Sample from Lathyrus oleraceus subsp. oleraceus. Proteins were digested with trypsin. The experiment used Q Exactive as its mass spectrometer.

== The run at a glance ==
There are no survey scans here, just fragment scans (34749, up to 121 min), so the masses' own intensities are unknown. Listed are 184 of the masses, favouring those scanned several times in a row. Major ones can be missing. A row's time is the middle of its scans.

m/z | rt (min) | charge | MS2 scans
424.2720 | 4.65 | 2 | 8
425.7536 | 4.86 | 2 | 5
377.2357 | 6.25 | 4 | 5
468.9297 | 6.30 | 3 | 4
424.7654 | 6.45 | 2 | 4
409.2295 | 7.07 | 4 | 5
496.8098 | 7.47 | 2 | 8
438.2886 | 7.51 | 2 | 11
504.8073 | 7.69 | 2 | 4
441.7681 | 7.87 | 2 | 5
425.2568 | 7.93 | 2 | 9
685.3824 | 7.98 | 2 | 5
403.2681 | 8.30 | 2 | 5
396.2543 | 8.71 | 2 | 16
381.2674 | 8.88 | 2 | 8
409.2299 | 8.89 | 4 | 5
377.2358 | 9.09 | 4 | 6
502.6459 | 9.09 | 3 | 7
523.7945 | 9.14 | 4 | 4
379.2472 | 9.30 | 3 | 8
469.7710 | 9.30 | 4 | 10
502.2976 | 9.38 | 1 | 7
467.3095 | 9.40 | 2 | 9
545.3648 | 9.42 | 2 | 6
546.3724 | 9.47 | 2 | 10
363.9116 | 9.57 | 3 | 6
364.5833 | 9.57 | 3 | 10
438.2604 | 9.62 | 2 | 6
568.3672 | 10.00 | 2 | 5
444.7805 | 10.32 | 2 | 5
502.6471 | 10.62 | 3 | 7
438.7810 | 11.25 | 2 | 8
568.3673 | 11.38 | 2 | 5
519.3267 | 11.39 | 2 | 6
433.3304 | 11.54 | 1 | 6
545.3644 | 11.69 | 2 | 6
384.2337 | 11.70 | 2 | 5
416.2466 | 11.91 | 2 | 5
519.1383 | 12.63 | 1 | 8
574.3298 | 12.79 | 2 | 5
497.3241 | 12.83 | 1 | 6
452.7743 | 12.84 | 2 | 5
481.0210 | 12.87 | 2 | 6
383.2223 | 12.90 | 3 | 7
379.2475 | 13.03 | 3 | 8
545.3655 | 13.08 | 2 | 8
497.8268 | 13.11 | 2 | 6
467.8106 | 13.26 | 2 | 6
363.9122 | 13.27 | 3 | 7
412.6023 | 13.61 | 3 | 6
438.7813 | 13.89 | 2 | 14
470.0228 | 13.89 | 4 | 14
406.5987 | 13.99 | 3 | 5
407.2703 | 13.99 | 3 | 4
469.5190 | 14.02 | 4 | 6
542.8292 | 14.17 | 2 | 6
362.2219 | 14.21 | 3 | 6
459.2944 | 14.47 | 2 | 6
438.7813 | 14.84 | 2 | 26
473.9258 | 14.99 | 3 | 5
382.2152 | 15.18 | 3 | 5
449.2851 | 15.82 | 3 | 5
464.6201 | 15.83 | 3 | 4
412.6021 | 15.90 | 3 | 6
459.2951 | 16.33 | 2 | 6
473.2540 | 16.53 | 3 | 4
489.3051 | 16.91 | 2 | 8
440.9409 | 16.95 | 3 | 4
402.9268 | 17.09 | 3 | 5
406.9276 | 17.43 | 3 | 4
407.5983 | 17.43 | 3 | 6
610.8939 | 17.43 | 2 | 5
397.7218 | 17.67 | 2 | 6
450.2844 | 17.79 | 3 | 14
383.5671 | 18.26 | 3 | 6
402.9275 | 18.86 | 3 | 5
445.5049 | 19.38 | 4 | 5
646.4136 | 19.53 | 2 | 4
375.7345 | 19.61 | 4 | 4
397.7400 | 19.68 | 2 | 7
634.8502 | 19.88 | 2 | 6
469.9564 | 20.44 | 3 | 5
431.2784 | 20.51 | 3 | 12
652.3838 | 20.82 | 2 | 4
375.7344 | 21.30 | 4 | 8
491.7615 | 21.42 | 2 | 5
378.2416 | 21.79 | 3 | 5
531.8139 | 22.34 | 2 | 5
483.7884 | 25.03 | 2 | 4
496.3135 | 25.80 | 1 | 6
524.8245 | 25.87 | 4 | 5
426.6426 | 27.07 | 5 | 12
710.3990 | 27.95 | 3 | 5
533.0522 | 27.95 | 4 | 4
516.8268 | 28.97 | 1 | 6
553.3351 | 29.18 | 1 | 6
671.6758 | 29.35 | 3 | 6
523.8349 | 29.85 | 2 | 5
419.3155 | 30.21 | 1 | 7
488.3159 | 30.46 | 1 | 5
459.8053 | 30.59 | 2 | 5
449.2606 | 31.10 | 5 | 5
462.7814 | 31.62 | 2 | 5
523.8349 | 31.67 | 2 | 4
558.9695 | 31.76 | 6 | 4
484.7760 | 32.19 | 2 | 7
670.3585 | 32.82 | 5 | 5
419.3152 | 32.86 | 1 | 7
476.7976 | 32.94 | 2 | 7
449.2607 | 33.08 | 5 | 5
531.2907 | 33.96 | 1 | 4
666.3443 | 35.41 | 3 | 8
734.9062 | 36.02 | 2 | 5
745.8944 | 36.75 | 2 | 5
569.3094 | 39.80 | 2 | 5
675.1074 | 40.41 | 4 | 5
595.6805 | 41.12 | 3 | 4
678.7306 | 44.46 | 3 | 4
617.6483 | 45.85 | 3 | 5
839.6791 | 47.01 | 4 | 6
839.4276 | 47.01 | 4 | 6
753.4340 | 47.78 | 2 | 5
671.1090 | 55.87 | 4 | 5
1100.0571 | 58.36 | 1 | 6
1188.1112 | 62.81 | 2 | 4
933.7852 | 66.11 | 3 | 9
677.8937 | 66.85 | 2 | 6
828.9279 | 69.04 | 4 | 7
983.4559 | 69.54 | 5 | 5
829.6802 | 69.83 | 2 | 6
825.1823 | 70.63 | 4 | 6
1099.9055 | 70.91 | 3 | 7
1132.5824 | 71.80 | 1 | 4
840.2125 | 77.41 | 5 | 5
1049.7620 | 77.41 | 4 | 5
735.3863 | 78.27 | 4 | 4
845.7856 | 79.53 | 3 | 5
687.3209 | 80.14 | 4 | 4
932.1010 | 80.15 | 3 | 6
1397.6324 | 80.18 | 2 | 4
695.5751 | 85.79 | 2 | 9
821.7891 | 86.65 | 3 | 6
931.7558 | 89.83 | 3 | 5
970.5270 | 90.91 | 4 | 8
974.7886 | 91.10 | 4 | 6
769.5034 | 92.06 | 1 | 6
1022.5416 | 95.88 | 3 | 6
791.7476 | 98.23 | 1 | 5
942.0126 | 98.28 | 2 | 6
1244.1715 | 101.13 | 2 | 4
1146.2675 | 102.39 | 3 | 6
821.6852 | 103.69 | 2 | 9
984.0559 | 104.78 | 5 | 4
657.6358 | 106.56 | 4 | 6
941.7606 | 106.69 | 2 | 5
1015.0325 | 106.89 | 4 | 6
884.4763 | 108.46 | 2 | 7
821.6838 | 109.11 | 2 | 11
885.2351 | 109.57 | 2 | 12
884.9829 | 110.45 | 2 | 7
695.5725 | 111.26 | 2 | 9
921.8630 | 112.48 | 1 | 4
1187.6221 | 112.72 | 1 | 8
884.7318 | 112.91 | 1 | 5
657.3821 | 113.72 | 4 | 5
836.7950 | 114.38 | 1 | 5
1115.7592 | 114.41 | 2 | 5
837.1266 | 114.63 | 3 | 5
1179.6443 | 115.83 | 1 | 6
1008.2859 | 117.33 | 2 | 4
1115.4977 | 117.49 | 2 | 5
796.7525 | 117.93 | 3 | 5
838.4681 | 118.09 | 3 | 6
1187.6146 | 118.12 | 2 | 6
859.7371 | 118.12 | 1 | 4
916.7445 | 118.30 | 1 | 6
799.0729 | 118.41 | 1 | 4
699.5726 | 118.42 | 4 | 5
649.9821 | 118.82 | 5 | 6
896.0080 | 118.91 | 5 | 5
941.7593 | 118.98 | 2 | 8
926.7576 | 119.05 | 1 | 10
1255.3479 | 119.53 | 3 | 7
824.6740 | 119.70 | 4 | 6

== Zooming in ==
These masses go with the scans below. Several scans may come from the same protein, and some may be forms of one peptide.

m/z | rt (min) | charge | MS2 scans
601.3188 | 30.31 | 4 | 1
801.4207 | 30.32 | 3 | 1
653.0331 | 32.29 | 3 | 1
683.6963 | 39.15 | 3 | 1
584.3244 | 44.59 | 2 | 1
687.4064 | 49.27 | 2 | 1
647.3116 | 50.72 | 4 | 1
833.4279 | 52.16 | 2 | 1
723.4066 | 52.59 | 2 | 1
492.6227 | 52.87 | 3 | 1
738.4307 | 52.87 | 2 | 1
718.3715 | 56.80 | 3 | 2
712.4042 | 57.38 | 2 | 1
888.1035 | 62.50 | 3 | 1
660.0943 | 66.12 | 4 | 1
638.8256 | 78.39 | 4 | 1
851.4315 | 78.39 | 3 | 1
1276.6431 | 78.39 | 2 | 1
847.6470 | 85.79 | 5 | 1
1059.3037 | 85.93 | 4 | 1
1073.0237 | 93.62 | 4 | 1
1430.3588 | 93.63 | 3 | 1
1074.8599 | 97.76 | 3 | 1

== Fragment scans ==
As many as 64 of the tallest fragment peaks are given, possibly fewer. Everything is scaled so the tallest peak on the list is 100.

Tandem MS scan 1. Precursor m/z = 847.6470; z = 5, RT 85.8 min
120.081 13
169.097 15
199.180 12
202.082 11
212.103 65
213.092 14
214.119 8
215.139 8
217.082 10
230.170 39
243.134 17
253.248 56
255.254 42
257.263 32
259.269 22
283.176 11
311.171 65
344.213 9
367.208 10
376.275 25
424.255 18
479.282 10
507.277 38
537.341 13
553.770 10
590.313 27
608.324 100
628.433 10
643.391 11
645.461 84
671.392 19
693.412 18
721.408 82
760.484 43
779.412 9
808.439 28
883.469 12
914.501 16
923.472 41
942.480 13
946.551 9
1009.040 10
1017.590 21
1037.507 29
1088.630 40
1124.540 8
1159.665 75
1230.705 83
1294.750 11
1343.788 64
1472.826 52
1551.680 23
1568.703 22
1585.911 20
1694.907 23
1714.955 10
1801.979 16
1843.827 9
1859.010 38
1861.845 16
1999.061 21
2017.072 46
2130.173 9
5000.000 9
Peptide candidates:
  [TMT6plex]-GGYTISDNSSNNEPNVILIGTGSELEIAAAAADDLRK[TMT6plex] [0.99]
Source protein: transketolase (KIW84_066448, A0A9D4WI64)
Annotated peaks:
m/z 376.28: y1
m/z 645.46: y3
m/z 760.48: y4
m/z 946.55: y6
m/z 1017.59: y7
m/z 1088.63: y8
m/z 1159.67: y9
m/z 1230.71: y10
m/z 1343.79: y11
m/z 1472.83: y12
m/z 1585.91: y13
m/z 1714.96: y14
m/z 1801.98: y15
m/z 1859.01: y16
m/z 2017.07: y18
m/z 1009.04: y18^2
m/z 2130.17: y19
m/z 344.21: b2
m/z 507.28: b3
m/z 608.32: b4
m/z 721.41: b5
m/z 808.44: b6
m/z 923.47: b7
m/z 1037.51: b8
m/z 1124.54: b9
m/z 1568.70: b13
m/z 628.43: y3-NH3
m/z 1999.06: y18-H2O
m/z 590.31: b4-H2O
m/z 1551.68: b13-NH3
m/z 1861.85: b16-NH3
m/z 479.28: a3
m/z 693.41: a5
m/z 202.08: internal NS
m/z 212.10: internal PN
m/z 214.12: internal NV
m/z 215.14: internal TI
m/z 217.08: internal SE
m/z 243.13: internal EL
m/z 311.17: internal PNV
m/z 424.26: internal PNVI
m/z 537.34: internal PNVIL
m/z 230.17: tag ion

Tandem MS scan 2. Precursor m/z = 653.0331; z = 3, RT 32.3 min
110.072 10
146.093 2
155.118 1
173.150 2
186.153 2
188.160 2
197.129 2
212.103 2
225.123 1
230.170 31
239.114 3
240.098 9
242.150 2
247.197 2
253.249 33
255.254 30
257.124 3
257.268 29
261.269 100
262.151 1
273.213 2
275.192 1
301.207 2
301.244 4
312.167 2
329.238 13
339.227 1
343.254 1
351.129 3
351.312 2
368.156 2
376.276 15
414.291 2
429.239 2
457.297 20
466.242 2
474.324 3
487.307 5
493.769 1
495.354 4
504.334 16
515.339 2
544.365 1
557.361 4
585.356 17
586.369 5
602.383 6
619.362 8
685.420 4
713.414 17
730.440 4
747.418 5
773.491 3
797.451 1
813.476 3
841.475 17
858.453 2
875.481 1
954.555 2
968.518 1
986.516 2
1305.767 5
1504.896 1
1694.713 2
Peptide candidates:
  [TMT6plex]-VQQQQLQQQDQK[TMT6plex] [0.99]
Source protein: PB1 domain-containing protein (KIW84_066001, A0A9D5A842)
Annotated peaks:
m/z 376.28: y1
m/z 504.33: y2
m/z 619.36: y3
m/z 747.42: y4
m/z 875.48: y5
m/z 329.24: b1
m/z 457.30: b2
m/z 585.36: b3
m/z 713.41: b4
m/z 841.48: b5
m/z 954.56: b6
m/z 487.31: y2-NH3
m/z 858.45: y5-NH3
m/z 429.24: y5-H2O^2
m/z 986.52: y6-NH3
m/z 301.24: a1
m/z 557.36: a3
m/z 685.42: a4
m/z 813.48: a5
m/z 230.17: tag ion

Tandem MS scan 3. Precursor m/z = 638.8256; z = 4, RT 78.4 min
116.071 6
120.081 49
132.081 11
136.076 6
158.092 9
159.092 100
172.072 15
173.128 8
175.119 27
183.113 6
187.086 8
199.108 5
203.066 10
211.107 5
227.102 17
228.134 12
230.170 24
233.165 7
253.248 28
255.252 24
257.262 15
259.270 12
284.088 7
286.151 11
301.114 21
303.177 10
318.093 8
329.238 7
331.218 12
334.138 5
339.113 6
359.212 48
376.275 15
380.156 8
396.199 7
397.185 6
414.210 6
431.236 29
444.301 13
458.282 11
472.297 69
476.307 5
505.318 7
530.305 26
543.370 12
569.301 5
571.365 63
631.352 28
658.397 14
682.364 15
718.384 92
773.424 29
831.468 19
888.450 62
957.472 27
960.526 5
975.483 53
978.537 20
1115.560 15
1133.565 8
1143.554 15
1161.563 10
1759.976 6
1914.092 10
Peptide candidates:
  [TMT6plex]-ELVSDDSWLNGEFISTVQQR [0.99]
Source protein: Malate dehydrogenase (KIW84_063357, A0A9D4W9U4)
Annotated peaks:
m/z 175.12: y1
m/z 303.18: y2
m/z 431.24: y3
m/z 530.31: y4
m/z 631.35: y5
m/z 718.38: y6
m/z 831.47: y7
m/z 978.54: y8
m/z 359.21: b1
m/z 472.30: b2
m/z 571.37: b3
m/z 658.40: b4
m/z 773.42: b5
m/z 888.45: b6
m/z 975.48: b7
m/z 1161.56: b8
m/z 158.09: y1-NH3
m/z 286.15: y2-NH3
m/z 414.21: y3-NH3
m/z 960.53: y8-H2O
m/z 957.47: b7-H2O
m/z 1143.55: b8-H2O
m/z 331.22: a1
m/z 444.30: a2
m/z 543.37: a3
m/z 1133.57: a8
m/z 172.07: internal NG
m/z 203.07: internal SD
m/z 228.13: internal LN
m/z 301.11: internal NGE
m/z 318.09: internal SDD
m/z 334.14: internal GEF
m/z 120.08: F immonium
m/z 159.09: W immonium
m/z 230.17: tag ion

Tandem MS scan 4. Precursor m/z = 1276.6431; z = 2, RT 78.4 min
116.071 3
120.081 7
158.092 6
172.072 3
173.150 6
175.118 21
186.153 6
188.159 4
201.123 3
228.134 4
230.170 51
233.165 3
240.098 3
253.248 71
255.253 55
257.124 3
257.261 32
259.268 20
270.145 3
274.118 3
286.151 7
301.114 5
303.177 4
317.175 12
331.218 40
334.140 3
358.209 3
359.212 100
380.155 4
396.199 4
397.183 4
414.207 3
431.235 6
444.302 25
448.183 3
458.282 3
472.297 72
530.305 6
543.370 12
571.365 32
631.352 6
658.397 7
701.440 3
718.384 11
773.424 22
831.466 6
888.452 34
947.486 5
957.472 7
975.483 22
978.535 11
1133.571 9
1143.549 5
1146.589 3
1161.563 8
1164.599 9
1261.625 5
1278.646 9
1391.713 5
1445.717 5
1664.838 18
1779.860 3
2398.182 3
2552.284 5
Same neutral mass as scan 3, in a different charge state and at about the same time. Recurring here: scan 3's y1, y2, y3, y4, y5, y6, y7 and y8.
Peptide candidates:
  [TMT6plex]-ELVSDDSWLNGEFISTVQQR [0.99]
Source protein: Malate dehydrogenase (KIW84_063357, A0A9D4W9U4)
Annotated peaks:
m/z 175.12: y1
m/z 303.18: y2
m/z 431.24: y3
m/z 530.31: y4
m/z 631.35: y5
m/z 718.38: y6
m/z 831.47: y7
m/z 978.54: y8
m/z 1164.60: y10
m/z 1278.65: y11
m/z 1664.84: y14
m/z 1779.86: y15
m/z 359.21: b1
m/z 472.30: b2
m/z 571.37: b3
m/z 658.40: b4
m/z 773.42: b5
m/z 888.45: b6
m/z 975.48: b7
m/z 1161.56: b8
m/z 1445.72: b11
m/z 158.09: y1-NH3
m/z 286.15: y2-NH3
m/z 414.21: y3-NH3
m/z 1146.59: y10-H2O
m/z 1261.63: y11-NH3
m/z 957.47: b7-H2O
m/z 1143.55: b8-H2O
m/z 331.22: a1
m/z 444.30: a2
m/z 543.37: a3
m/z 947.49: a7
m/z 1133.57: a8
m/z 2552.28: p
m/z 172.07: internal NG
m/z 201.12: internal IS
m/z 228.13: internal LN
m/z 257.12: internal QQ
m/z 274.12: internal SW
m/z 301.11: internal NGE
m/z 334.14: internal GEF
m/z 448.18: internal NGEF
m/z 120.08: F immonium
m/z 230.17: tag ion

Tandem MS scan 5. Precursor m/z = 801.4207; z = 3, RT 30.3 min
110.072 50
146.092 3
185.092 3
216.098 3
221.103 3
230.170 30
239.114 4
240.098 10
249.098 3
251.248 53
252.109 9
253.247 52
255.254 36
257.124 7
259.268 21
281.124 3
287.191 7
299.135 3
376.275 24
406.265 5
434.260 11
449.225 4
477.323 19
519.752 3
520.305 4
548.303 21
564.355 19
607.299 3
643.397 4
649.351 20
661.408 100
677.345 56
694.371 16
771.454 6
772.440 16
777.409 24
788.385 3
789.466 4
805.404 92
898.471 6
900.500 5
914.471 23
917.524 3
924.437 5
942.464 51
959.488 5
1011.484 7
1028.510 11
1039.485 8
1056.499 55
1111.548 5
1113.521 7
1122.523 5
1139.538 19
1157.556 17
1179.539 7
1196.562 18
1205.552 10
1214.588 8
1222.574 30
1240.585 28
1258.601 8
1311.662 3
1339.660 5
Peptide candidates:
  [TMT6plex]-GFNEQHNTTVQQQPSTK[TMT6plex] [0.99]
Source protein: Stearoyl-CoA 9-desaturase (KIW84_064638, A0A9D5A9E1)
Annotated peaks:
m/z 376.28: y1
m/z 477.32: y2
m/z 564.36: y3
m/z 661.41: y4
m/z 789.47: y5
m/z 917.52: y6
m/z 287.19: b1
m/z 434.26: b2
m/z 548.30: b3
m/z 677.35: b4
m/z 805.40: b5
m/z 942.46: b6
m/z 1056.50: b7
m/z 1157.56: b8
m/z 1258.60: b9
m/z 643.40: y4-H2O
m/z 771.45: y5-H2O
m/z 772.44: y5-NH3
m/z 900.50: y6-NH3
m/z 788.39: b5-NH3
m/z 1039.49: b7-NH3
m/z 519.75: b7-H2O^2
m/z 1139.54: b8-H2O
m/z 1240.59: b9-H2O
m/z 1339.66: b10-H2O
m/z 406.27: a2
m/z 520.31: a3
m/z 649.35: a4
m/z 777.41: a5
m/z 914.47: a6
m/z 1028.51: a7
m/z 185.09: internal PS
m/z 216.10: internal NT
m/z 252.11: internal HN
m/z 257.12: internal QQ
m/z 110.07: H immonium
m/z 230.17: tag ion

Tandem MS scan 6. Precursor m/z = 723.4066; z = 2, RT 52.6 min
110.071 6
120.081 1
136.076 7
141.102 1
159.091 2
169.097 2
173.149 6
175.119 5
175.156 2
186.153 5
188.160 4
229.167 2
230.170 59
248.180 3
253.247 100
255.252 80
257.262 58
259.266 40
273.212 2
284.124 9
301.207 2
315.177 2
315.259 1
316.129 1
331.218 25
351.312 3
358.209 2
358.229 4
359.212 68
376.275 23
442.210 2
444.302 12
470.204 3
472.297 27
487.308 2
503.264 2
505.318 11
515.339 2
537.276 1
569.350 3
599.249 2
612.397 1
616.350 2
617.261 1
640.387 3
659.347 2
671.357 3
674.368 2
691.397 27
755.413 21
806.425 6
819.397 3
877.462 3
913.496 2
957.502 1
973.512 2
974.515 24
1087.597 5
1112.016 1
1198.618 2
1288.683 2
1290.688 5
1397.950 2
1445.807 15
Peptide candidates:
  [TMT6plex]-ELPADWEK[TMT6plex] [0.99]
Source protein: transketolase (KIW84_066448, A0A9D4WI64)
Annotated peaks:
m/z 376.28: y1
m/z 505.32: y2
m/z 691.40: y3
m/z 806.43: y4
m/z 877.46: y5
m/z 974.52: y6
m/z 1087.60: y7
m/z 359.21: b1
m/z 472.30: b2
m/z 569.35: b3
m/z 640.39: b4
m/z 755.41: b5
m/z 487.31: y2-H2O
m/z 674.37: y3-NH3
m/z 331.22: a1
m/z 444.30: a2
m/z 1445.81: p
m/z 284.12: internal PAD
m/z 470.20: internal PADW
m/z 599.25: internal PADWE
m/z 159.09: W immonium
m/z 230.17: tag ion

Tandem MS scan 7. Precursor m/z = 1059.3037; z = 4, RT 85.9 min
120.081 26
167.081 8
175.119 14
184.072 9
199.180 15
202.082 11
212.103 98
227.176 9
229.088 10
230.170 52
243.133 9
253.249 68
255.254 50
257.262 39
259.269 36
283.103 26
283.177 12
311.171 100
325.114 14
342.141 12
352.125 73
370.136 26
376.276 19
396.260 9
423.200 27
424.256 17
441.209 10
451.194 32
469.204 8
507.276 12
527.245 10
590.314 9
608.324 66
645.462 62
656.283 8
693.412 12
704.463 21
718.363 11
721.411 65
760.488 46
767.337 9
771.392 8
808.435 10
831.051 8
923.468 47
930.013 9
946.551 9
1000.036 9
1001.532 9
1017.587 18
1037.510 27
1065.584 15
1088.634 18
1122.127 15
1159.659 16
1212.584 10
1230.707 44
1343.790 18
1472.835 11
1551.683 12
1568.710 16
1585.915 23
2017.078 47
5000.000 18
Same neutral mass as scan 1, in a different charge state and at about the same time. Recurring here: that scan's y7, y8, y9, y10, y11, y12, y13 and y18.
Peptide candidates:
  [TMT6plex]-GGYTISDNSSNNEPNVILIGTGSELEIAAAAADDLRK[TMT6plex] [0.99]
Source protein: transketolase (KIW84_066448, A0A9D4WI64)
Annotated peaks:
m/z 376.28: y1
m/z 645.46: y3
m/z 760.49: y4
m/z 946.55: y6
m/z 1017.59: y7
m/z 1088.63: y8
m/z 1159.66: y9
m/z 1230.71: y10
m/z 1343.79: y11
m/z 1472.84: y12
m/z 1585.92: y13
m/z 930.01: y16^2
m/z 2017.08: y18
m/z 1065.58: y19^2
m/z 1122.13: y20^2
m/z 507.28: b3
m/z 608.32: b4
m/z 721.41: b5
m/z 808.44: b6
m/z 923.47: b7
m/z 1037.51: b8
m/z 1568.71: b13
m/z 1000.04: y18-H2O^2
m/z 590.31: b4-H2O
m/z 1551.68: b13-NH3
m/z 693.41: a5
m/z 184.07: internal NS-H2O
m/z 199.18: internal IL-CO
m/z 202.08: internal NS
m/z 212.10: internal PN
m/z 227.18: internal IL
m/z 243.13: internal EL
m/z 311.17: internal PNV
m/z 424.26: internal PNVI
m/z 230.17: tag ion

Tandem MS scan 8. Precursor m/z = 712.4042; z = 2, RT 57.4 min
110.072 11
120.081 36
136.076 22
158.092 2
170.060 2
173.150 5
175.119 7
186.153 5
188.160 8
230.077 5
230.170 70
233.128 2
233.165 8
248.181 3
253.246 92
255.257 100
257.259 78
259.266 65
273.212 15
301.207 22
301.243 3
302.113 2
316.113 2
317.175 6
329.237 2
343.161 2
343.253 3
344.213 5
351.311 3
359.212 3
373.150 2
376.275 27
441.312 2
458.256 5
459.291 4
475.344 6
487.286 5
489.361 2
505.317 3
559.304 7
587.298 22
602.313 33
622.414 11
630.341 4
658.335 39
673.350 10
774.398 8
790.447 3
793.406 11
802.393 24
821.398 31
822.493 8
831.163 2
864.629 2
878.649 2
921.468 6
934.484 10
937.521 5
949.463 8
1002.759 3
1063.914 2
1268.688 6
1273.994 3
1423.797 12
Peptide candidates:
  [TMT6plex]-AWDAEFVK[TMT6plex] [0.99]
Source protein: SKP1-like protein (KIW84_024450, A0A9D4YHQ6)
Annotated peaks:
m/z 376.28: y1
m/z 475.34: y2
m/z 622.41: y3
m/z 822.49: y5
m/z 937.52: y6
m/z 301.21: b1
m/z 487.29: b2
m/z 602.31: b3
m/z 673.35: b4
m/z 802.39: b5
m/z 949.46: b6
m/z 273.21: a1
m/z 459.29: a2
m/z 774.40: a5
m/z 921.47: a6
m/z 1423.80: p
m/z 316.11: internal DAE
m/z 373.15: internal WDA
m/z 120.08: F immonium
m/z 230.17: tag ion

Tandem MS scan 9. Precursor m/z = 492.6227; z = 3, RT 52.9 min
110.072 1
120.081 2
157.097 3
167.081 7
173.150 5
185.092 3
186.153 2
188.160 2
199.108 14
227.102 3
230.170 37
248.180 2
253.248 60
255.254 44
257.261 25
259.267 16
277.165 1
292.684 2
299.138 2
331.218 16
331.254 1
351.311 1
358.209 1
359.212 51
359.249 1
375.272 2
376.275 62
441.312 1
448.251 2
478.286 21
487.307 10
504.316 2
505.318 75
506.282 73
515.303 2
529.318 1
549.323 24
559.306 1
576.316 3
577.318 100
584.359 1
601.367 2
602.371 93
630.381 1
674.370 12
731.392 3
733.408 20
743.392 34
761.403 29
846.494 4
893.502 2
Peptide candidates:
  [TMT6plex]-EFAPSIPEK[TMT6plex] [0.99]
Source protein: Malate dehydrogenase (KIW84_063357, A0A9D4W9U4)
Annotated peaks:
m/z 376.28: y1
m/z 505.32: y2
m/z 602.37: y3
m/z 359.21: b1
m/z 506.28: b2
m/z 577.32: b3
m/z 674.37: b4
m/z 761.40: b5
m/z 359.25: y1-NH3
m/z 487.31: y2-H2O
m/z 584.36: y3-H2O
m/z 292.68: y3-H2O^2
m/z 559.31: b3-H2O
m/z 743.39: b5-H2O
m/z 331.22: a1
m/z 478.29: a2
m/z 549.32: a3
m/z 733.41: a5
m/z 157.10: internal PS-CO
m/z 167.08: internal PS-H2O
m/z 185.09: internal PS
m/z 199.11: internal PE-CO
m/z 227.10: internal PE
m/z 120.08: F immonium
m/z 230.17: tag ion

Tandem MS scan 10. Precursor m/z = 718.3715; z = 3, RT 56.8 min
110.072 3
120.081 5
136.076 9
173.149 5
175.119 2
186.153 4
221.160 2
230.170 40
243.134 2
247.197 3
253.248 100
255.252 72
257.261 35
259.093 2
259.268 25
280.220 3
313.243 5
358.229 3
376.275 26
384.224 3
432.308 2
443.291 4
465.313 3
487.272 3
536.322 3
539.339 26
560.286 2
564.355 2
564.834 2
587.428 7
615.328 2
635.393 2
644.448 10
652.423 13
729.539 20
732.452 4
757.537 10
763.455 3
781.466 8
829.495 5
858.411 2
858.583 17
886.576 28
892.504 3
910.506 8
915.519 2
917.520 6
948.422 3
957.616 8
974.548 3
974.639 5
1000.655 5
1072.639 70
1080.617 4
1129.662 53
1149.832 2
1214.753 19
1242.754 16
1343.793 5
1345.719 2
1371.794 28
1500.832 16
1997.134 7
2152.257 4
Peptide candidates:
  [TMT6plex]-NTDSWDEPFPPASTK[TMT6plex] isolated at M+3 [0.70]
Source protein: PB1 domain-containing protein (KIW84_066001, A0A9D5A842), if the peptide is right
Annotated peaks:
m/z 376.28: y1
m/z 564.36: y3
m/z 635.39: y4
m/z 732.45: y5
m/z 829.50: y6
m/z 560.29: b3
m/z 948.42: b6
m/z 120.08: F immonium
m/z 230.17: tag ion

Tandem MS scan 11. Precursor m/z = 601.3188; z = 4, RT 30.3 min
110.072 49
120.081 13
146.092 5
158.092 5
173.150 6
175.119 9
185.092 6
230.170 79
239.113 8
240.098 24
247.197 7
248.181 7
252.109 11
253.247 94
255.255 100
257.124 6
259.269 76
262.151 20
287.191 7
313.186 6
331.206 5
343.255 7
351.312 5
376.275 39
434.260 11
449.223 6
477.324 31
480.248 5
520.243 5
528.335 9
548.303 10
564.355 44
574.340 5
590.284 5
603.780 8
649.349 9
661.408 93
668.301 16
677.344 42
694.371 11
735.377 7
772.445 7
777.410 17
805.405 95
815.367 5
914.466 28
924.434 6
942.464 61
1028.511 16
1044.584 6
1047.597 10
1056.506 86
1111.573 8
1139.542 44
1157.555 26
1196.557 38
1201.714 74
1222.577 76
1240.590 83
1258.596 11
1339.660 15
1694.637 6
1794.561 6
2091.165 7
Same neutral mass as scan 5, in a different charge state and at about the same time. The peaks in common include that scan's b6, b7, b8, b9, y1, y2, y3 and y4.
Peptide candidates:
  [TMT6plex]-GFNEQHNTTVQQQPSTK[TMT6plex] [0.99]
Source protein: Stearoyl-CoA 9-desaturase (KIW84_064638, A0A9D5A9E1)
Annotated peaks:
m/z 376.28: y1
m/z 477.32: y2
m/z 564.36: y3
m/z 661.41: y4
m/z 331.21: y4^2
m/z 287.19: b1
m/z 434.26: b2
m/z 548.30: b3
m/z 677.34: b4
m/z 805.41: b5
m/z 942.46: b6
m/z 1056.51: b7
m/z 1157.56: b8
m/z 1258.60: b9
m/z 772.45: y5-NH3
m/z 520.24: b7-NH3^2
m/z 1139.54: b8-H2O
m/z 1240.59: b9-H2O
m/z 1339.66: b10-H2O
m/z 649.35: a4
m/z 777.41: a5
m/z 914.47: a6
m/z 1028.51: a7
m/z 185.09: internal PS
m/z 252.11: internal HN
m/z 257.12: internal QQ
m/z 110.07: H immonium
m/z 120.08: F immonium
m/z 230.17: tag ion

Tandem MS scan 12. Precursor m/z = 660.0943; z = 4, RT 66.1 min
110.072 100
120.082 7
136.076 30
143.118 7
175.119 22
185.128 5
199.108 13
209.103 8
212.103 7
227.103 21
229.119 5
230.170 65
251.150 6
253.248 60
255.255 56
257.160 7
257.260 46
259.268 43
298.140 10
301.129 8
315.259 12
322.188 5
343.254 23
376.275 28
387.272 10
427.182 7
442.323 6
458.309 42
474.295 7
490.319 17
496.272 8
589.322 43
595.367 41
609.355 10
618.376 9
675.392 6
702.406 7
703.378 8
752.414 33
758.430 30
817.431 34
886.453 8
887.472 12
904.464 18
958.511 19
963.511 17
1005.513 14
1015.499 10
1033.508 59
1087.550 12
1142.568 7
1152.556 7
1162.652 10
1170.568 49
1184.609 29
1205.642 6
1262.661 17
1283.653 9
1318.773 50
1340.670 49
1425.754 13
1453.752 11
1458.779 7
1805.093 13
Peptide candidates:
  [TMT6plex]-LMDIDSEHLGIPEAEYHAIVR [0.99]
Source protein: Proliferating cell nuclear antigen (PCNA, O82134)
Annotated peaks:
m/z 175.12: y1
m/z 387.27: y3
m/z 458.31: y4
m/z 595.37: y5
m/z 758.43: y6
m/z 887.47: y7
m/z 958.51: y8
m/z 1087.55: y9
m/z 1184.61: y10
m/z 343.25: b1
m/z 474.30: b2
m/z 589.32: b3
m/z 702.41: b4
m/z 817.43: b5
m/z 904.46: b6
m/z 1033.51: b7
m/z 1170.57: b8
m/z 1283.65: b9
m/z 1340.67: b10
m/z 1453.75: b11
m/z 257.16: y2-NH3
m/z 886.45: b6-H2O
m/z 1015.50: b7-H2O
m/z 1152.56: b8-H2O
m/z 315.26: a1
m/z 1005.51: a7
m/z 1142.57: a8
m/z 1425.75: a11
m/z 185.13: internal AI
m/z 199.11: internal PE-CO
m/z 209.10: internal HA
m/z 227.10: internal PE
m/z 229.12: internal DI
m/z 251.15: internal HL
m/z 298.14: internal PEA
m/z 301.13: internal YH
m/z 322.19: internal HAI
m/z 427.18: internal PEAE
m/z 110.07: H immonium
m/z 136.08: Y immonium
m/z 230.17: tag ion

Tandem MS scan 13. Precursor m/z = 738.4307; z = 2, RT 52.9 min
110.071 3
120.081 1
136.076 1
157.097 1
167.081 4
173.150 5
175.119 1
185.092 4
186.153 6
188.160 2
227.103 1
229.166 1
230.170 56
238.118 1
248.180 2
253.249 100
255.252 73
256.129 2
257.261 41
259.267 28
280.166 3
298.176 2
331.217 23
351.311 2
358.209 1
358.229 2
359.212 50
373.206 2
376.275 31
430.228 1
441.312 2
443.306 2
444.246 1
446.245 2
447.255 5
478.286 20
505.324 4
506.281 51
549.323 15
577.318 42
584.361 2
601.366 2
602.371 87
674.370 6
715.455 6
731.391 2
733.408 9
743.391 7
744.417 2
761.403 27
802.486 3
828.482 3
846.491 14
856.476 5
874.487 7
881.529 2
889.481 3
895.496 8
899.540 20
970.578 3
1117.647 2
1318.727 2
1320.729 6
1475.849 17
The same neutral mass as scan 9, at another charge and at about the same time. The peaks in common include that scan's b1, b2, b3, b4, b5, y1 and y3.
Peptide candidates:
  [TMT6plex]-EFAPSIPEK[TMT6plex] [0.99]
Source protein: Malate dehydrogenase (KIW84_063357, A0A9D4W9U4)
Annotated peaks:
m/z 376.28: y1
m/z 602.37: y3
m/z 715.46: y4
m/z 358.23: y4^2
m/z 802.49: y5
m/z 899.54: y6
m/z 970.58: y7
m/z 1117.65: y8
m/z 359.21: b1
m/z 506.28: b2
m/z 577.32: b3
m/z 674.37: b4
m/z 761.40: b5
m/z 874.49: b6
m/z 584.36: y3-H2O
m/z 881.53: y6-H2O
m/z 743.39: b5-H2O
m/z 856.48: b6-H2O
m/z 331.22: a1
m/z 478.29: a2
m/z 549.32: a3
m/z 733.41: a5
m/z 846.49: a6
m/z 1475.85: p
m/z 157.10: internal PS-CO
m/z 167.08: internal PS-H2O
m/z 185.09: internal PS
m/z 227.10: internal PE
m/z 238.12: internal APS-H2O
m/z 256.13: internal APS
m/z 280.17: internal PSI-H2O
m/z 298.18: internal PSI
m/z 120.08: F immonium
m/z 230.17: tag ion

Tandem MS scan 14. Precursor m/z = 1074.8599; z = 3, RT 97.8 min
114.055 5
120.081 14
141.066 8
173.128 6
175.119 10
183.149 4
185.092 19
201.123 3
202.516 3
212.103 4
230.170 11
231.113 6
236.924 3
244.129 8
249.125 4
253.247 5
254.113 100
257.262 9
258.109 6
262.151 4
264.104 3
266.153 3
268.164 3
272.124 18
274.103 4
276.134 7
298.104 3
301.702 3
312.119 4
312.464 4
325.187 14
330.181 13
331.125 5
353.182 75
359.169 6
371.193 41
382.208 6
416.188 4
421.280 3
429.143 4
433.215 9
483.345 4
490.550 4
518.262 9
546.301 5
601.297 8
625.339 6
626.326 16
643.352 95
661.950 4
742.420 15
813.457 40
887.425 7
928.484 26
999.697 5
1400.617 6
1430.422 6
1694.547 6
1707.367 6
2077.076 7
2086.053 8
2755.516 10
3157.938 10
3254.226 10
Peptide candidates:
  [Acetyl]-AASVFTVSQDGTGDFQTVQEAIDAVPLGNSR [0.90]
Source protein: Pectinesterase (KIW84_036035, A0A9D4Y382)
Annotated peaks:
m/z 175.12: y1
m/z 262.15: y2
m/z 433.22: y4
m/z 546.30: y5
m/z 643.35: y6
m/z 742.42: y7
m/z 813.46: y8
m/z 928.48: y9
m/z 114.06: b1
m/z 185.09: b2
m/z 272.12: b3
m/z 371.19: b4
m/z 518.26: b5
m/z 359.17: y3-NH3
m/z 416.19: y4-NH3
m/z 625.34: y6-H2O
m/z 626.33: y6-NH3
m/z 254.11: b3-H2O
m/z 353.18: b4-H2O
m/z 601.30: b6-H2O
m/z 244.13: a3
m/z 173.13: internal TV-CO
m/z 201.12: internal TV
m/z 231.11: internal FT-H2O
m/z 249.13: internal FT
m/z 258.11: internal QE
m/z 268.16: internal AVP
m/z 274.10: internal DGT
m/z 276.13: internal FQ
m/z 331.13: internal SQD
m/z 382.21: internal PLGN
m/z 120.08: F immonium

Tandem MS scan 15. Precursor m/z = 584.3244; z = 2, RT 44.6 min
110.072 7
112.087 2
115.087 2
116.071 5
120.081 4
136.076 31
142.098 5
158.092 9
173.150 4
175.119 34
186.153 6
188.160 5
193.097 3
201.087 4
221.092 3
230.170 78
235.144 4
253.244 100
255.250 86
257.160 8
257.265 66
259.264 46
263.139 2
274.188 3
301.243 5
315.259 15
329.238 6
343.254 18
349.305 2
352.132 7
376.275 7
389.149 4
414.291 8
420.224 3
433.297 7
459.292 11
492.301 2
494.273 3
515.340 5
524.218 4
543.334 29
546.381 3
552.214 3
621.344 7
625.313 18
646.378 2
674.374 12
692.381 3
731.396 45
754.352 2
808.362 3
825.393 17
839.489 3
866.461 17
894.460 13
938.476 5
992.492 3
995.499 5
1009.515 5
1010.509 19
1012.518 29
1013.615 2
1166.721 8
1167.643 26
Peptide candidates:
  [TMT6plex]-IAEMGYVR [0.99]
Source protein: Proliferating cell nuclear antigen (PCNA, O82134)
Annotated peaks:
m/z 175.12: y1
m/z 274.19: y2
m/z 494.27: y4
m/z 625.31: y5
m/z 754.35: y6
m/z 825.39: y7
m/z 343.25: b1
m/z 414.29: b2
m/z 543.33: b3
m/z 674.37: b4
m/z 731.40: b5
m/z 894.46: b6
m/z 158.09: y1-NH3
m/z 257.16: y2-NH3
m/z 420.22: y3-NH3
m/z 808.36: y7-NH3
m/z 315.26: a1
m/z 515.34: a3
m/z 646.38: a4
m/z 866.46: a6
m/z 1167.64: p
m/z 352.13: internal MGY
m/z 389.15: internal AEMG
m/z 112.09: R-NH3 immonium
m/z 136.08: Y immonium
m/z 230.17: tag ion

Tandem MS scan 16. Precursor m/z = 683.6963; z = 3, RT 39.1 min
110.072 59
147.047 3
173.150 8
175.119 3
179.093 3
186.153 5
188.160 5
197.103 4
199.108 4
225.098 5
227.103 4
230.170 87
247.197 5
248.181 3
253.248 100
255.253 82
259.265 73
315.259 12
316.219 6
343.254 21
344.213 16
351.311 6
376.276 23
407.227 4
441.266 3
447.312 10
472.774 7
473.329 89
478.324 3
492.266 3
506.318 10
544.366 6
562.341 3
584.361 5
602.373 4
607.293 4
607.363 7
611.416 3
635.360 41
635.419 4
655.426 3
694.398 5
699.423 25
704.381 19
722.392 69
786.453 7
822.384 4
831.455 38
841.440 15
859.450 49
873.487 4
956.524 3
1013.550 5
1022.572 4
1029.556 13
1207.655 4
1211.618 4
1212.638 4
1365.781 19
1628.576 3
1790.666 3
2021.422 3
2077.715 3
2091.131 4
Peptide candidates:
  [TMT6plex]-IYESHIGM[Oxidation]SSPEPK[TMT6plex] [0.99]
Source protein: 1,4-alpha-glucan-branching enzyme 1, chloroplastic/amyloplastic (SBEI, Q41058)
Annotated peaks:
m/z 376.28: y1
m/z 473.33: y2
m/z 602.37: y3
m/z 699.42: y4
m/z 786.45: y5
m/z 873.49: y6
m/z 343.25: b1
m/z 506.32: b2
m/z 635.36: b3
m/z 722.39: b4
m/z 859.45: b5
m/z 1029.56: b7
m/z 584.36: y3-H2O
m/z 956.52: y7-CH4SO
m/z 1013.55: y8-CH4SO
m/z 704.38: b4-H2O
m/z 841.44: b5-H2O
m/z 315.26: a1
m/z 478.32: a2
m/z 607.36: a3
m/z 694.40: a4
m/z 831.46: a5
m/z 197.10: internal SH-CO
m/z 199.11: internal PE-CO
m/z 225.10: internal SH
m/z 227.10: internal PE
m/z 110.07: H immonium
m/z 230.17: tag ion

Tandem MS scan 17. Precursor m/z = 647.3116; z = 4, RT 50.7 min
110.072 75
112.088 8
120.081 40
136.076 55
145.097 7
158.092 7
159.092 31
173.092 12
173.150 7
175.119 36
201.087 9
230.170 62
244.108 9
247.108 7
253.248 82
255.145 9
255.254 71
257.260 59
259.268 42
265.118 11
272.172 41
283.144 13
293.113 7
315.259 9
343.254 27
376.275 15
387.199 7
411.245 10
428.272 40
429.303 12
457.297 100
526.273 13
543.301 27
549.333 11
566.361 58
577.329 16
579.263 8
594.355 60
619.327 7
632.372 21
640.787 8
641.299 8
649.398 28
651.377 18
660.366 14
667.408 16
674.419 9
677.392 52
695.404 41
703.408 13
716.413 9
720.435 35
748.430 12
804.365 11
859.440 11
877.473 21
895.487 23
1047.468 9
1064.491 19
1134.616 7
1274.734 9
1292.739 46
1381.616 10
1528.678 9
Peptide candidates:
  [TMT6plex]-LNHTAEYFTSEGWYDDRPR [0.99]
Source protein: 1,4-alpha-glucan-branching enzyme 1, chloroplastic/amyloplastic (SBEI, Q41058)
Annotated peaks:
m/z 175.12: y1
m/z 272.17: y2
m/z 428.27: y3
m/z 543.30: y4
m/z 1064.49: y8
m/z 640.79: y10^2
m/z 1381.62: y11
m/z 1528.68: y12
m/z 343.25: b1
m/z 457.30: b2
m/z 594.36: b3
m/z 695.40: b4
m/z 895.49: b6
m/z 158.09: y1-NH3
m/z 255.15: y2-NH3
m/z 411.25: y3-NH3
m/z 526.27: y4-NH3
m/z 641.30: y5-NH3
m/z 804.37: y6-NH3
m/z 1047.47: y8-NH3
m/z 577.33: b3-NH3
m/z 677.39: b4-H2O
m/z 748.43: b5-H2O
m/z 877.47: b6-H2O
m/z 315.26: a1
m/z 429.30: a2
m/z 566.36: a3
m/z 667.41: a4
m/z 145.10: internal TA-CO
m/z 173.09: internal TA
m/z 201.09: internal AE
m/z 244.11: internal GW
m/z 265.12: internal EY-CO
m/z 293.11: internal EY
m/z 110.07: H immonium
m/z 112.09: R-NH3 immonium
m/z 120.08: F immonium
m/z 136.08: Y immonium
m/z 159.09: W immonium
m/z 230.17: tag ion

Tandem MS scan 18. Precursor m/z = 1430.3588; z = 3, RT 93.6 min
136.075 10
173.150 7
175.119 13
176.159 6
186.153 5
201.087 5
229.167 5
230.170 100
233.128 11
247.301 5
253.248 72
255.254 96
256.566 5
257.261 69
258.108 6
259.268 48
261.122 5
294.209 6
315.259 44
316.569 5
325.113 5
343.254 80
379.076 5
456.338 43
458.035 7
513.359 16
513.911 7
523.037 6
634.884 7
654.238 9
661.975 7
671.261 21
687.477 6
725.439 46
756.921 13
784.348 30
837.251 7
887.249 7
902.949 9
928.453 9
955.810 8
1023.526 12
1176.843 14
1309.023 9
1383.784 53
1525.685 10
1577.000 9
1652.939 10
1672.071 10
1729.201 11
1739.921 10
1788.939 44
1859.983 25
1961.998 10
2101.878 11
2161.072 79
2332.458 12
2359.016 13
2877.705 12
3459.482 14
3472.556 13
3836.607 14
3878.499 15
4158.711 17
Peptide candidates:
  [+229.1629]-LIGPDGK[+229.1629]EDEFEAADDVYILDAAENAGVELPYSC[+45.9877]R [0.90]
Source protein: Ferredoxin (KIW84_074410, A0A9D4VU09)
Annotated peaks:
m/z 175.12: y1
m/z 671.26: y5
m/z 784.35: y6
m/z 1525.69: y14
m/z 343.25: b1
m/z 456.34: b2
m/z 513.36: b3
m/z 725.44: b5
m/z 634.88: b8^2
m/z 1383.78: b9
m/z 756.92: b10^2
m/z 1788.94: b12
m/z 1859.98: b13
m/z 1023.53: b15^2
m/z 2161.07: b16
m/z 654.24: y5-NH3
m/z 315.26: a1
m/z 201.09: internal EA
m/z 233.13: internal PY-CO
m/z 258.11: internal AAD
m/z 261.12: internal PY
m/z 136.08: Y immonium
m/z 230.17: tag ion

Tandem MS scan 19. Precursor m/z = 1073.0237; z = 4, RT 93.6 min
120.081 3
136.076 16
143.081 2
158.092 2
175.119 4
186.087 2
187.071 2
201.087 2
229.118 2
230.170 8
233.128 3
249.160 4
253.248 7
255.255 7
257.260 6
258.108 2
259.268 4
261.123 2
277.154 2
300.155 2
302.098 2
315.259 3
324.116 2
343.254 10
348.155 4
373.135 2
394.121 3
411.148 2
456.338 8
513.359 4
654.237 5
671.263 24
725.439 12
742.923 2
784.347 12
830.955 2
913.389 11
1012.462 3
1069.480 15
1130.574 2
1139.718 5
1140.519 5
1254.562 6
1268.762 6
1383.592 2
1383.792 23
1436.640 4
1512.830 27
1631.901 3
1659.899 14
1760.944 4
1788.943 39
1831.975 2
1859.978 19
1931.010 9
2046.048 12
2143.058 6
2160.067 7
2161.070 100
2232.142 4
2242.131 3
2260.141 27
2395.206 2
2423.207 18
Same neutral mass as scan 18, in a different charge state and at about the same time. Recurring here: scan 18's b5, b9, b12, b13, b16, y1, y5 and y6.
Peptide candidates:
  [+229.1629]-LIGPDGK[+229.1629]EDEFEAADDVYILDAAENAGVELPYSC[+45.9877]R [0.90]
Source protein: Ferredoxin (KIW84_074410, A0A9D4VU09)
Annotated peaks:
m/z 175.12: y1
m/z 324.12: y2
m/z 411.15: y3
m/z 671.26: y5
m/z 784.35: y6
m/z 913.39: y7
m/z 1012.46: y8
m/z 1069.48: y9
m/z 1140.52: y10
m/z 1254.56: y11
m/z 1383.59: y12
m/z 343.25: b1
m/z 456.34: b2
m/z 513.36: b3
m/z 725.44: b5
m/z 1139.72: b7
m/z 1268.76: b8
m/z 1383.79: b9
m/z 1512.83: b10
m/z 1659.90: b11
m/z 1788.94: b12
m/z 1859.98: b13
m/z 1931.01: b14
m/z 2046.05: b15
m/z 2161.07: b16
m/z 2260.14: b17
m/z 1130.57: b17^2
m/z 2423.21: b18
m/z 158.09: y1-NH3
m/z 394.12: y3-NH3
m/z 654.24: y5-NH3
m/z 1436.64: y13-H2O
m/z 2143.06: b16-H2O
m/z 2242.13: b17-H2O
m/z 315.26: a1
m/z 1631.90: a11
m/z 1760.94: a12
m/z 1831.98: a13
m/z 2232.14: a17
m/z 2395.21: a18
m/z 143.08: internal AA
m/z 186.09: internal NA
m/z 187.07: internal AD
m/z 201.09: internal EA
m/z 229.12: internal LD
m/z 233.13: internal PY-CO
m/z 249.16: internal YI-CO
m/z 258.11: internal AAD
m/z 261.12: internal PY
m/z 277.15: internal YI
m/z 300.16: internal LDA
m/z 302.10: internal ADD
m/z 348.16: internal FEA
m/z 373.14: internal AADD
m/z 120.08: F immonium
m/z 136.08: Y immonium
m/z 230.17: tag ion

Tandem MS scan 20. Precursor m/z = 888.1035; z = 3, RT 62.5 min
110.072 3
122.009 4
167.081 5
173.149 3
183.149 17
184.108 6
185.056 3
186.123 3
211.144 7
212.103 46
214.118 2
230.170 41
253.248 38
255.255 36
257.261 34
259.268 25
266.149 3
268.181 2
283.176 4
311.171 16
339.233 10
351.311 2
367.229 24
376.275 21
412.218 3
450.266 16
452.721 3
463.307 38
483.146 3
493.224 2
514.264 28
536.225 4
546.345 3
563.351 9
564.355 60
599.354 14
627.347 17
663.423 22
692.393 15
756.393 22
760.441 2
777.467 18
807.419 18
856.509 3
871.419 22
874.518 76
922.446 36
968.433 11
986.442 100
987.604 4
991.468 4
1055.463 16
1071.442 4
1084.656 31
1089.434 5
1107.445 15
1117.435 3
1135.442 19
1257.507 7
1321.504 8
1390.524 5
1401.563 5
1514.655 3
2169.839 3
Peptide candidates:
  [+229.1629]-HM[+15.9949]IEDDC[+45.9877]ADSGIPLPNVTSK[+229.1629] [0.90]
Source protein: SKP1-like protein (KIW84_024450, A0A9D4YHQ6)
Annotated peaks:
m/z 376.28: y1
m/z 463.31: y2
m/z 564.36: y3
m/z 663.42: y4
m/z 777.47: y5
m/z 874.52: y6
m/z 987.60: y7
m/z 1084.66: y8
m/z 367.23: b1
m/z 514.26: b2
m/z 627.35: b3
m/z 756.39: b4
m/z 871.42: b5
m/z 986.44: b6
m/z 1135.44: b7
m/z 1321.50: b9
m/z 546.35: y3-H2O
m/z 760.44: y5-NH3
m/z 856.51: y6-H2O
m/z 450.27: b2-CH4SO
m/z 563.35: b3-CH4SO
m/z 692.39: b4-CH4SO
m/z 807.42: b5-CH4SO
m/z 922.45: b6-CH4SO
m/z 968.43: b6-H2O
m/z 1071.44: b7-CH4SO
m/z 1117.44: b7-H2O
m/z 1257.51: b9-CH4SO
m/z 1390.52: b10-H2O
m/z 1401.56: b11-CH4SO
m/z 339.23: a1
m/z 599.35: a3
m/z 1107.45: a7
m/z 183.15: internal IP-CO
m/z 184.11: internal PN-CO
m/z 186.12: internal NV-CO
m/z 211.14: internal IP
m/z 212.10: internal PN
m/z 214.12: internal NV
m/z 311.17: internal PNV
m/z 412.22: internal PNVT
m/z 110.07: H immonium
m/z 230.17: tag ion

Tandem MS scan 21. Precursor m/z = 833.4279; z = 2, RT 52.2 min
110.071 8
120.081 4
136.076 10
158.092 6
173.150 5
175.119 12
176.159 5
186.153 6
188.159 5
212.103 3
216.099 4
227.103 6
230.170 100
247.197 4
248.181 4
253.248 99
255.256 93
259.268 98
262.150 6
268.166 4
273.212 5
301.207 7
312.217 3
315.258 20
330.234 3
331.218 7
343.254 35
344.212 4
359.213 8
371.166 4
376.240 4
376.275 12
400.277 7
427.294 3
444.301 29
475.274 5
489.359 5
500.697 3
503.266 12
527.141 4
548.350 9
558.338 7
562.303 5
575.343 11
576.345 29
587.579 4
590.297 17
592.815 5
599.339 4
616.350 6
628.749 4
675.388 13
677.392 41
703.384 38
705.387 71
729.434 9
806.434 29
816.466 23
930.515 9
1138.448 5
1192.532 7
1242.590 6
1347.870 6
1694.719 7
Peptide candidates: unidentified

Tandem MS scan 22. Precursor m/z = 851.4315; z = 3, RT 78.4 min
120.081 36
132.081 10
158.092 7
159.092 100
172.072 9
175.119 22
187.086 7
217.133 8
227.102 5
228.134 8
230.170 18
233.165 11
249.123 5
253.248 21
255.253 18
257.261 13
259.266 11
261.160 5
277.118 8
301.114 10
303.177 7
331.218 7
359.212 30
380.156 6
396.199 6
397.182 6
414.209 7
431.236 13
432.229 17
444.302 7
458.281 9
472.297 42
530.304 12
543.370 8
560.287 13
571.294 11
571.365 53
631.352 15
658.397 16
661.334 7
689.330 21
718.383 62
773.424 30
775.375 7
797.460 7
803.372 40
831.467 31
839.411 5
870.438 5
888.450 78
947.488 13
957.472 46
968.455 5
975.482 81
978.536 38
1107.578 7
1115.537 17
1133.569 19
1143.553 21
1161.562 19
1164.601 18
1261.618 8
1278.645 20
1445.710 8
Same neutral mass as scan 3, at another charge and at about the same time. The peaks in common include scan 3's y1, y2, y3, y4, y5, y6, y7 and y8.
Peptide candidates:
  [TMT6plex]-ELVSDDSWLNGEFISTVQQR [0.99]
Source protein: Malate dehydrogenase (KIW84_063357, A0A9D4W9U4)
Annotated peaks:
m/z 175.12: y1
m/z 303.18: y2
m/z 431.24: y3
m/z 530.30: y4
m/z 631.35: y5
m/z 718.38: y6
m/z 831.47: y7
m/z 978.54: y8
m/z 1107.58: y9
m/z 1164.60: y10
m/z 1278.65: y11
m/z 359.21: b1
m/z 472.30: b2
m/z 571.37: b3
m/z 658.40: b4
m/z 773.42: b5
m/z 888.45: b6
m/z 975.48: b7
m/z 1161.56: b8
m/z 1445.71: b11
m/z 158.09: y1-NH3
m/z 414.21: y3-NH3
m/z 1261.62: y11-NH3
m/z 870.44: b6-H2O
m/z 957.47: b7-H2O
m/z 1143.55: b8-H2O
m/z 331.22: a1
m/z 444.30: a2
m/z 543.37: a3
m/z 947.49: a7
m/z 1133.57: a8
m/z 172.07: internal NG
m/z 228.13: internal LN
m/z 233.17: internal FI-CO
m/z 249.12: internal EF-CO
m/z 261.16: internal FI
m/z 277.12: internal EF
m/z 301.11: internal NGE
m/z 120.08: F immonium
m/z 159.09: W immonium
m/z 230.17: tag ion

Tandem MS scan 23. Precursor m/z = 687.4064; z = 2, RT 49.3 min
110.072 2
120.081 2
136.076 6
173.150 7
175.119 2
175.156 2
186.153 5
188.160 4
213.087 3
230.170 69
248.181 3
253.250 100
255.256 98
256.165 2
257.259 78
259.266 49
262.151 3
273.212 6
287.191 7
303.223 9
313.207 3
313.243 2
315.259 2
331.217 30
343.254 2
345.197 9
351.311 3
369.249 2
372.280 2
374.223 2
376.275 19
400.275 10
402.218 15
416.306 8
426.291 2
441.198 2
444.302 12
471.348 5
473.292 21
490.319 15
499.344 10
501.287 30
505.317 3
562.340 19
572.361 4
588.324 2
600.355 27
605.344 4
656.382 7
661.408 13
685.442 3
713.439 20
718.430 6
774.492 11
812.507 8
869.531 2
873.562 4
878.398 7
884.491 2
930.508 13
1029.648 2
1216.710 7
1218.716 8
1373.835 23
Peptide candidates:
  [TMT6plex]-TIPDLDNK[TMT6plex] [0.99]
Source protein: Anamorsin homolog (KIW84_073998, A0A9D4ZWA8)
Annotated peaks:
m/z 376.28: y1
m/z 490.32: y2
m/z 605.34: y3
m/z 718.43: y4
m/z 930.51: y6
m/z 331.22: b1
m/z 444.30: b2
m/z 656.38: b4
m/z 884.49: b6
m/z 473.29: y2-NH3
m/z 588.32: y3-NH3
m/z 426.29: b2-H2O
m/z 303.22: a1
m/z 416.31: a2
m/z 230.17: tag ion
Probable co-eluting peptide: [TMT6plex]-DGVVLVGEK[TMT6plex], charge 2, m/z 687.42; its peaks: b2 402.22, b3 501.29, y2 505.32, y3 562.34, b4 600.36, y4 661.41, b5 713.44, y5 774.49, b6 812.51, b7 869.53, y6 873.56, y8 1029.65

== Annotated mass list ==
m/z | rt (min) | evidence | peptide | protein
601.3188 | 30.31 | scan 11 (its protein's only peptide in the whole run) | [TMT6plex]-GFNEQHNTTVQQQPSTK[TMT6plex] | Stearoyl-CoA 9-desaturase (A0A9D5A9E1) (rests on one peptide)
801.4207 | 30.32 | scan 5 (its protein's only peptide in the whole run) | [TMT6plex]-GFNEQHNTTVQQQPSTK[TMT6plex] | Stearoyl-CoA 9-desaturase (A0A9D5A9E1) (rests on one peptide)
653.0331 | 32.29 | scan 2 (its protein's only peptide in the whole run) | [TMT6plex]-VQQQQLQQQDQK[TMT6plex] | PB1 domain-containing protein (A0A9D5A842) (rests on one peptide)
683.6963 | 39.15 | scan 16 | [TMT6plex]-IYESHIGM[Oxidation]SSPEPK[TMT6plex] | SBEI
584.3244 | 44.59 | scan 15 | [TMT6plex]-IAEMGYVR | PCNA
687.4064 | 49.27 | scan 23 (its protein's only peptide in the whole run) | [TMT6plex]-TIPDLDNK[TMT6plex] | Anamorsin homolog (A0A9D4ZWA8) (rests on one peptide)
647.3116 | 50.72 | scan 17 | [TMT6plex]-LNHTAEYFTSEGWYDDRPR | SBEI
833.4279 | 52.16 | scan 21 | unknown | -
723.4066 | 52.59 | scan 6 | [TMT6plex]-ELPADWEK[TMT6plex] | transketolase (A0A9D4WI64)
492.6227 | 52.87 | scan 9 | [TMT6plex]-EFAPSIPEK[TMT6plex] | Malate dehydrogenase (A0A9D4W9U4)
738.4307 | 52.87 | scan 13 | [TMT6plex]-EFAPSIPEK[TMT6plex] | Malate dehydrogenase (A0A9D4W9U4)
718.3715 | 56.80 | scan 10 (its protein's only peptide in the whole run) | [TMT6plex]-NTDSWDEPFPPASTK[TMT6plex] isolated at M+3 (uncertain) | PB1 domain-containing protein (A0A9D5A842), if the peptide is right (rests on one peptide)
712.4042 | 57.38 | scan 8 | [TMT6plex]-AWDAEFVK[TMT6plex] | SKP1-like protein (A0A9D4YHQ6)
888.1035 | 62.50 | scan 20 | [+229.1629]-HM[+15.9949]IEDDC[+45.9877]ADSGIPLPNVTSK[+229.1629] | SKP1-like protein (A0A9D4YHQ6)
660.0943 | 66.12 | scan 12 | [TMT6plex]-LMDIDSEHLGIPEAEYHAIVR | PCNA
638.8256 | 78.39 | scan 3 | [TMT6plex]-ELVSDDSWLNGEFISTVQQR | Malate dehydrogenase (A0A9D4W9U4)
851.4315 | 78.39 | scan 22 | [TMT6plex]-ELVSDDSWLNGEFISTVQQR | Malate dehydrogenase (A0A9D4W9U4)
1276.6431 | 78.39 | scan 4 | [TMT6plex]-ELVSDDSWLNGEFISTVQQR | Malate dehydrogenase (A0A9D4W9U4)
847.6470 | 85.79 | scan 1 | [TMT6plex]-GGYTISDNSSNNEPNVILIGTGSELEIAAAAADDLRK[TMT6plex] | transketolase (A0A9D4WI64)
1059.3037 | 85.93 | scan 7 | [TMT6plex]-GGYTISDNSSNNEPNVILIGTGSELEIAAAAADDLRK[TMT6plex] | transketolase (A0A9D4WI64)
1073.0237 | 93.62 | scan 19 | [+229.1629]-LIGPDGK[+229.1629]EDEFEAADDVYILDAAENAGVELPYSC[+45.9877]R | Ferredoxin (A0A9D4VU09)
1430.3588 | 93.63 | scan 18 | [+229.1629]-LIGPDGK[+229.1629]EDEFEAADDVYILDAAENAGVELPYSC[+45.9877]R | Ferredoxin (A0A9D4VU09)
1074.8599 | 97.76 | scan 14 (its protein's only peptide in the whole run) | [Acetyl]-AASVFTVSQDGTGDFQTVQEAIDAVPLGNSR | Pectinesterase (A0A9D4Y382) (rests on one peptide)

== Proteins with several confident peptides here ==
- Scans 1, 6 and 7: 2 peptides of transketolase (KIW84_066448, A0A9D4WI64). These scans cover residues 407-414 and 610-646 of its 739 residues.
- Scans 3, 4, 9, 13 and 22: 2 peptides of Malate dehydrogenase (KIW84_063357, A0A9D4W9U4). These scans cover residues 143-151 and 212-231 of its 332 residues.
- Scans 8 and 20: 2 peptides of SKP1-like protein (KIW84_024450, A0A9D4YHQ6). These scans cover residues 32-51 and 80-87 of its 155 residues.
- Scans 12 and 15: 2 peptides of Proliferating cell nuclear antigen (PCNA, O82134). These scans cover residues 118-138 and 241-248 of its 266 residues.
- Scans 16 and 17: 2 peptides of 1,4-alpha-glucan-branching enzyme 1, chloroplastic/amyloplastic (SBEI, Q41058). These scans cover residues 336-349 and 810-828 of its 922 residues.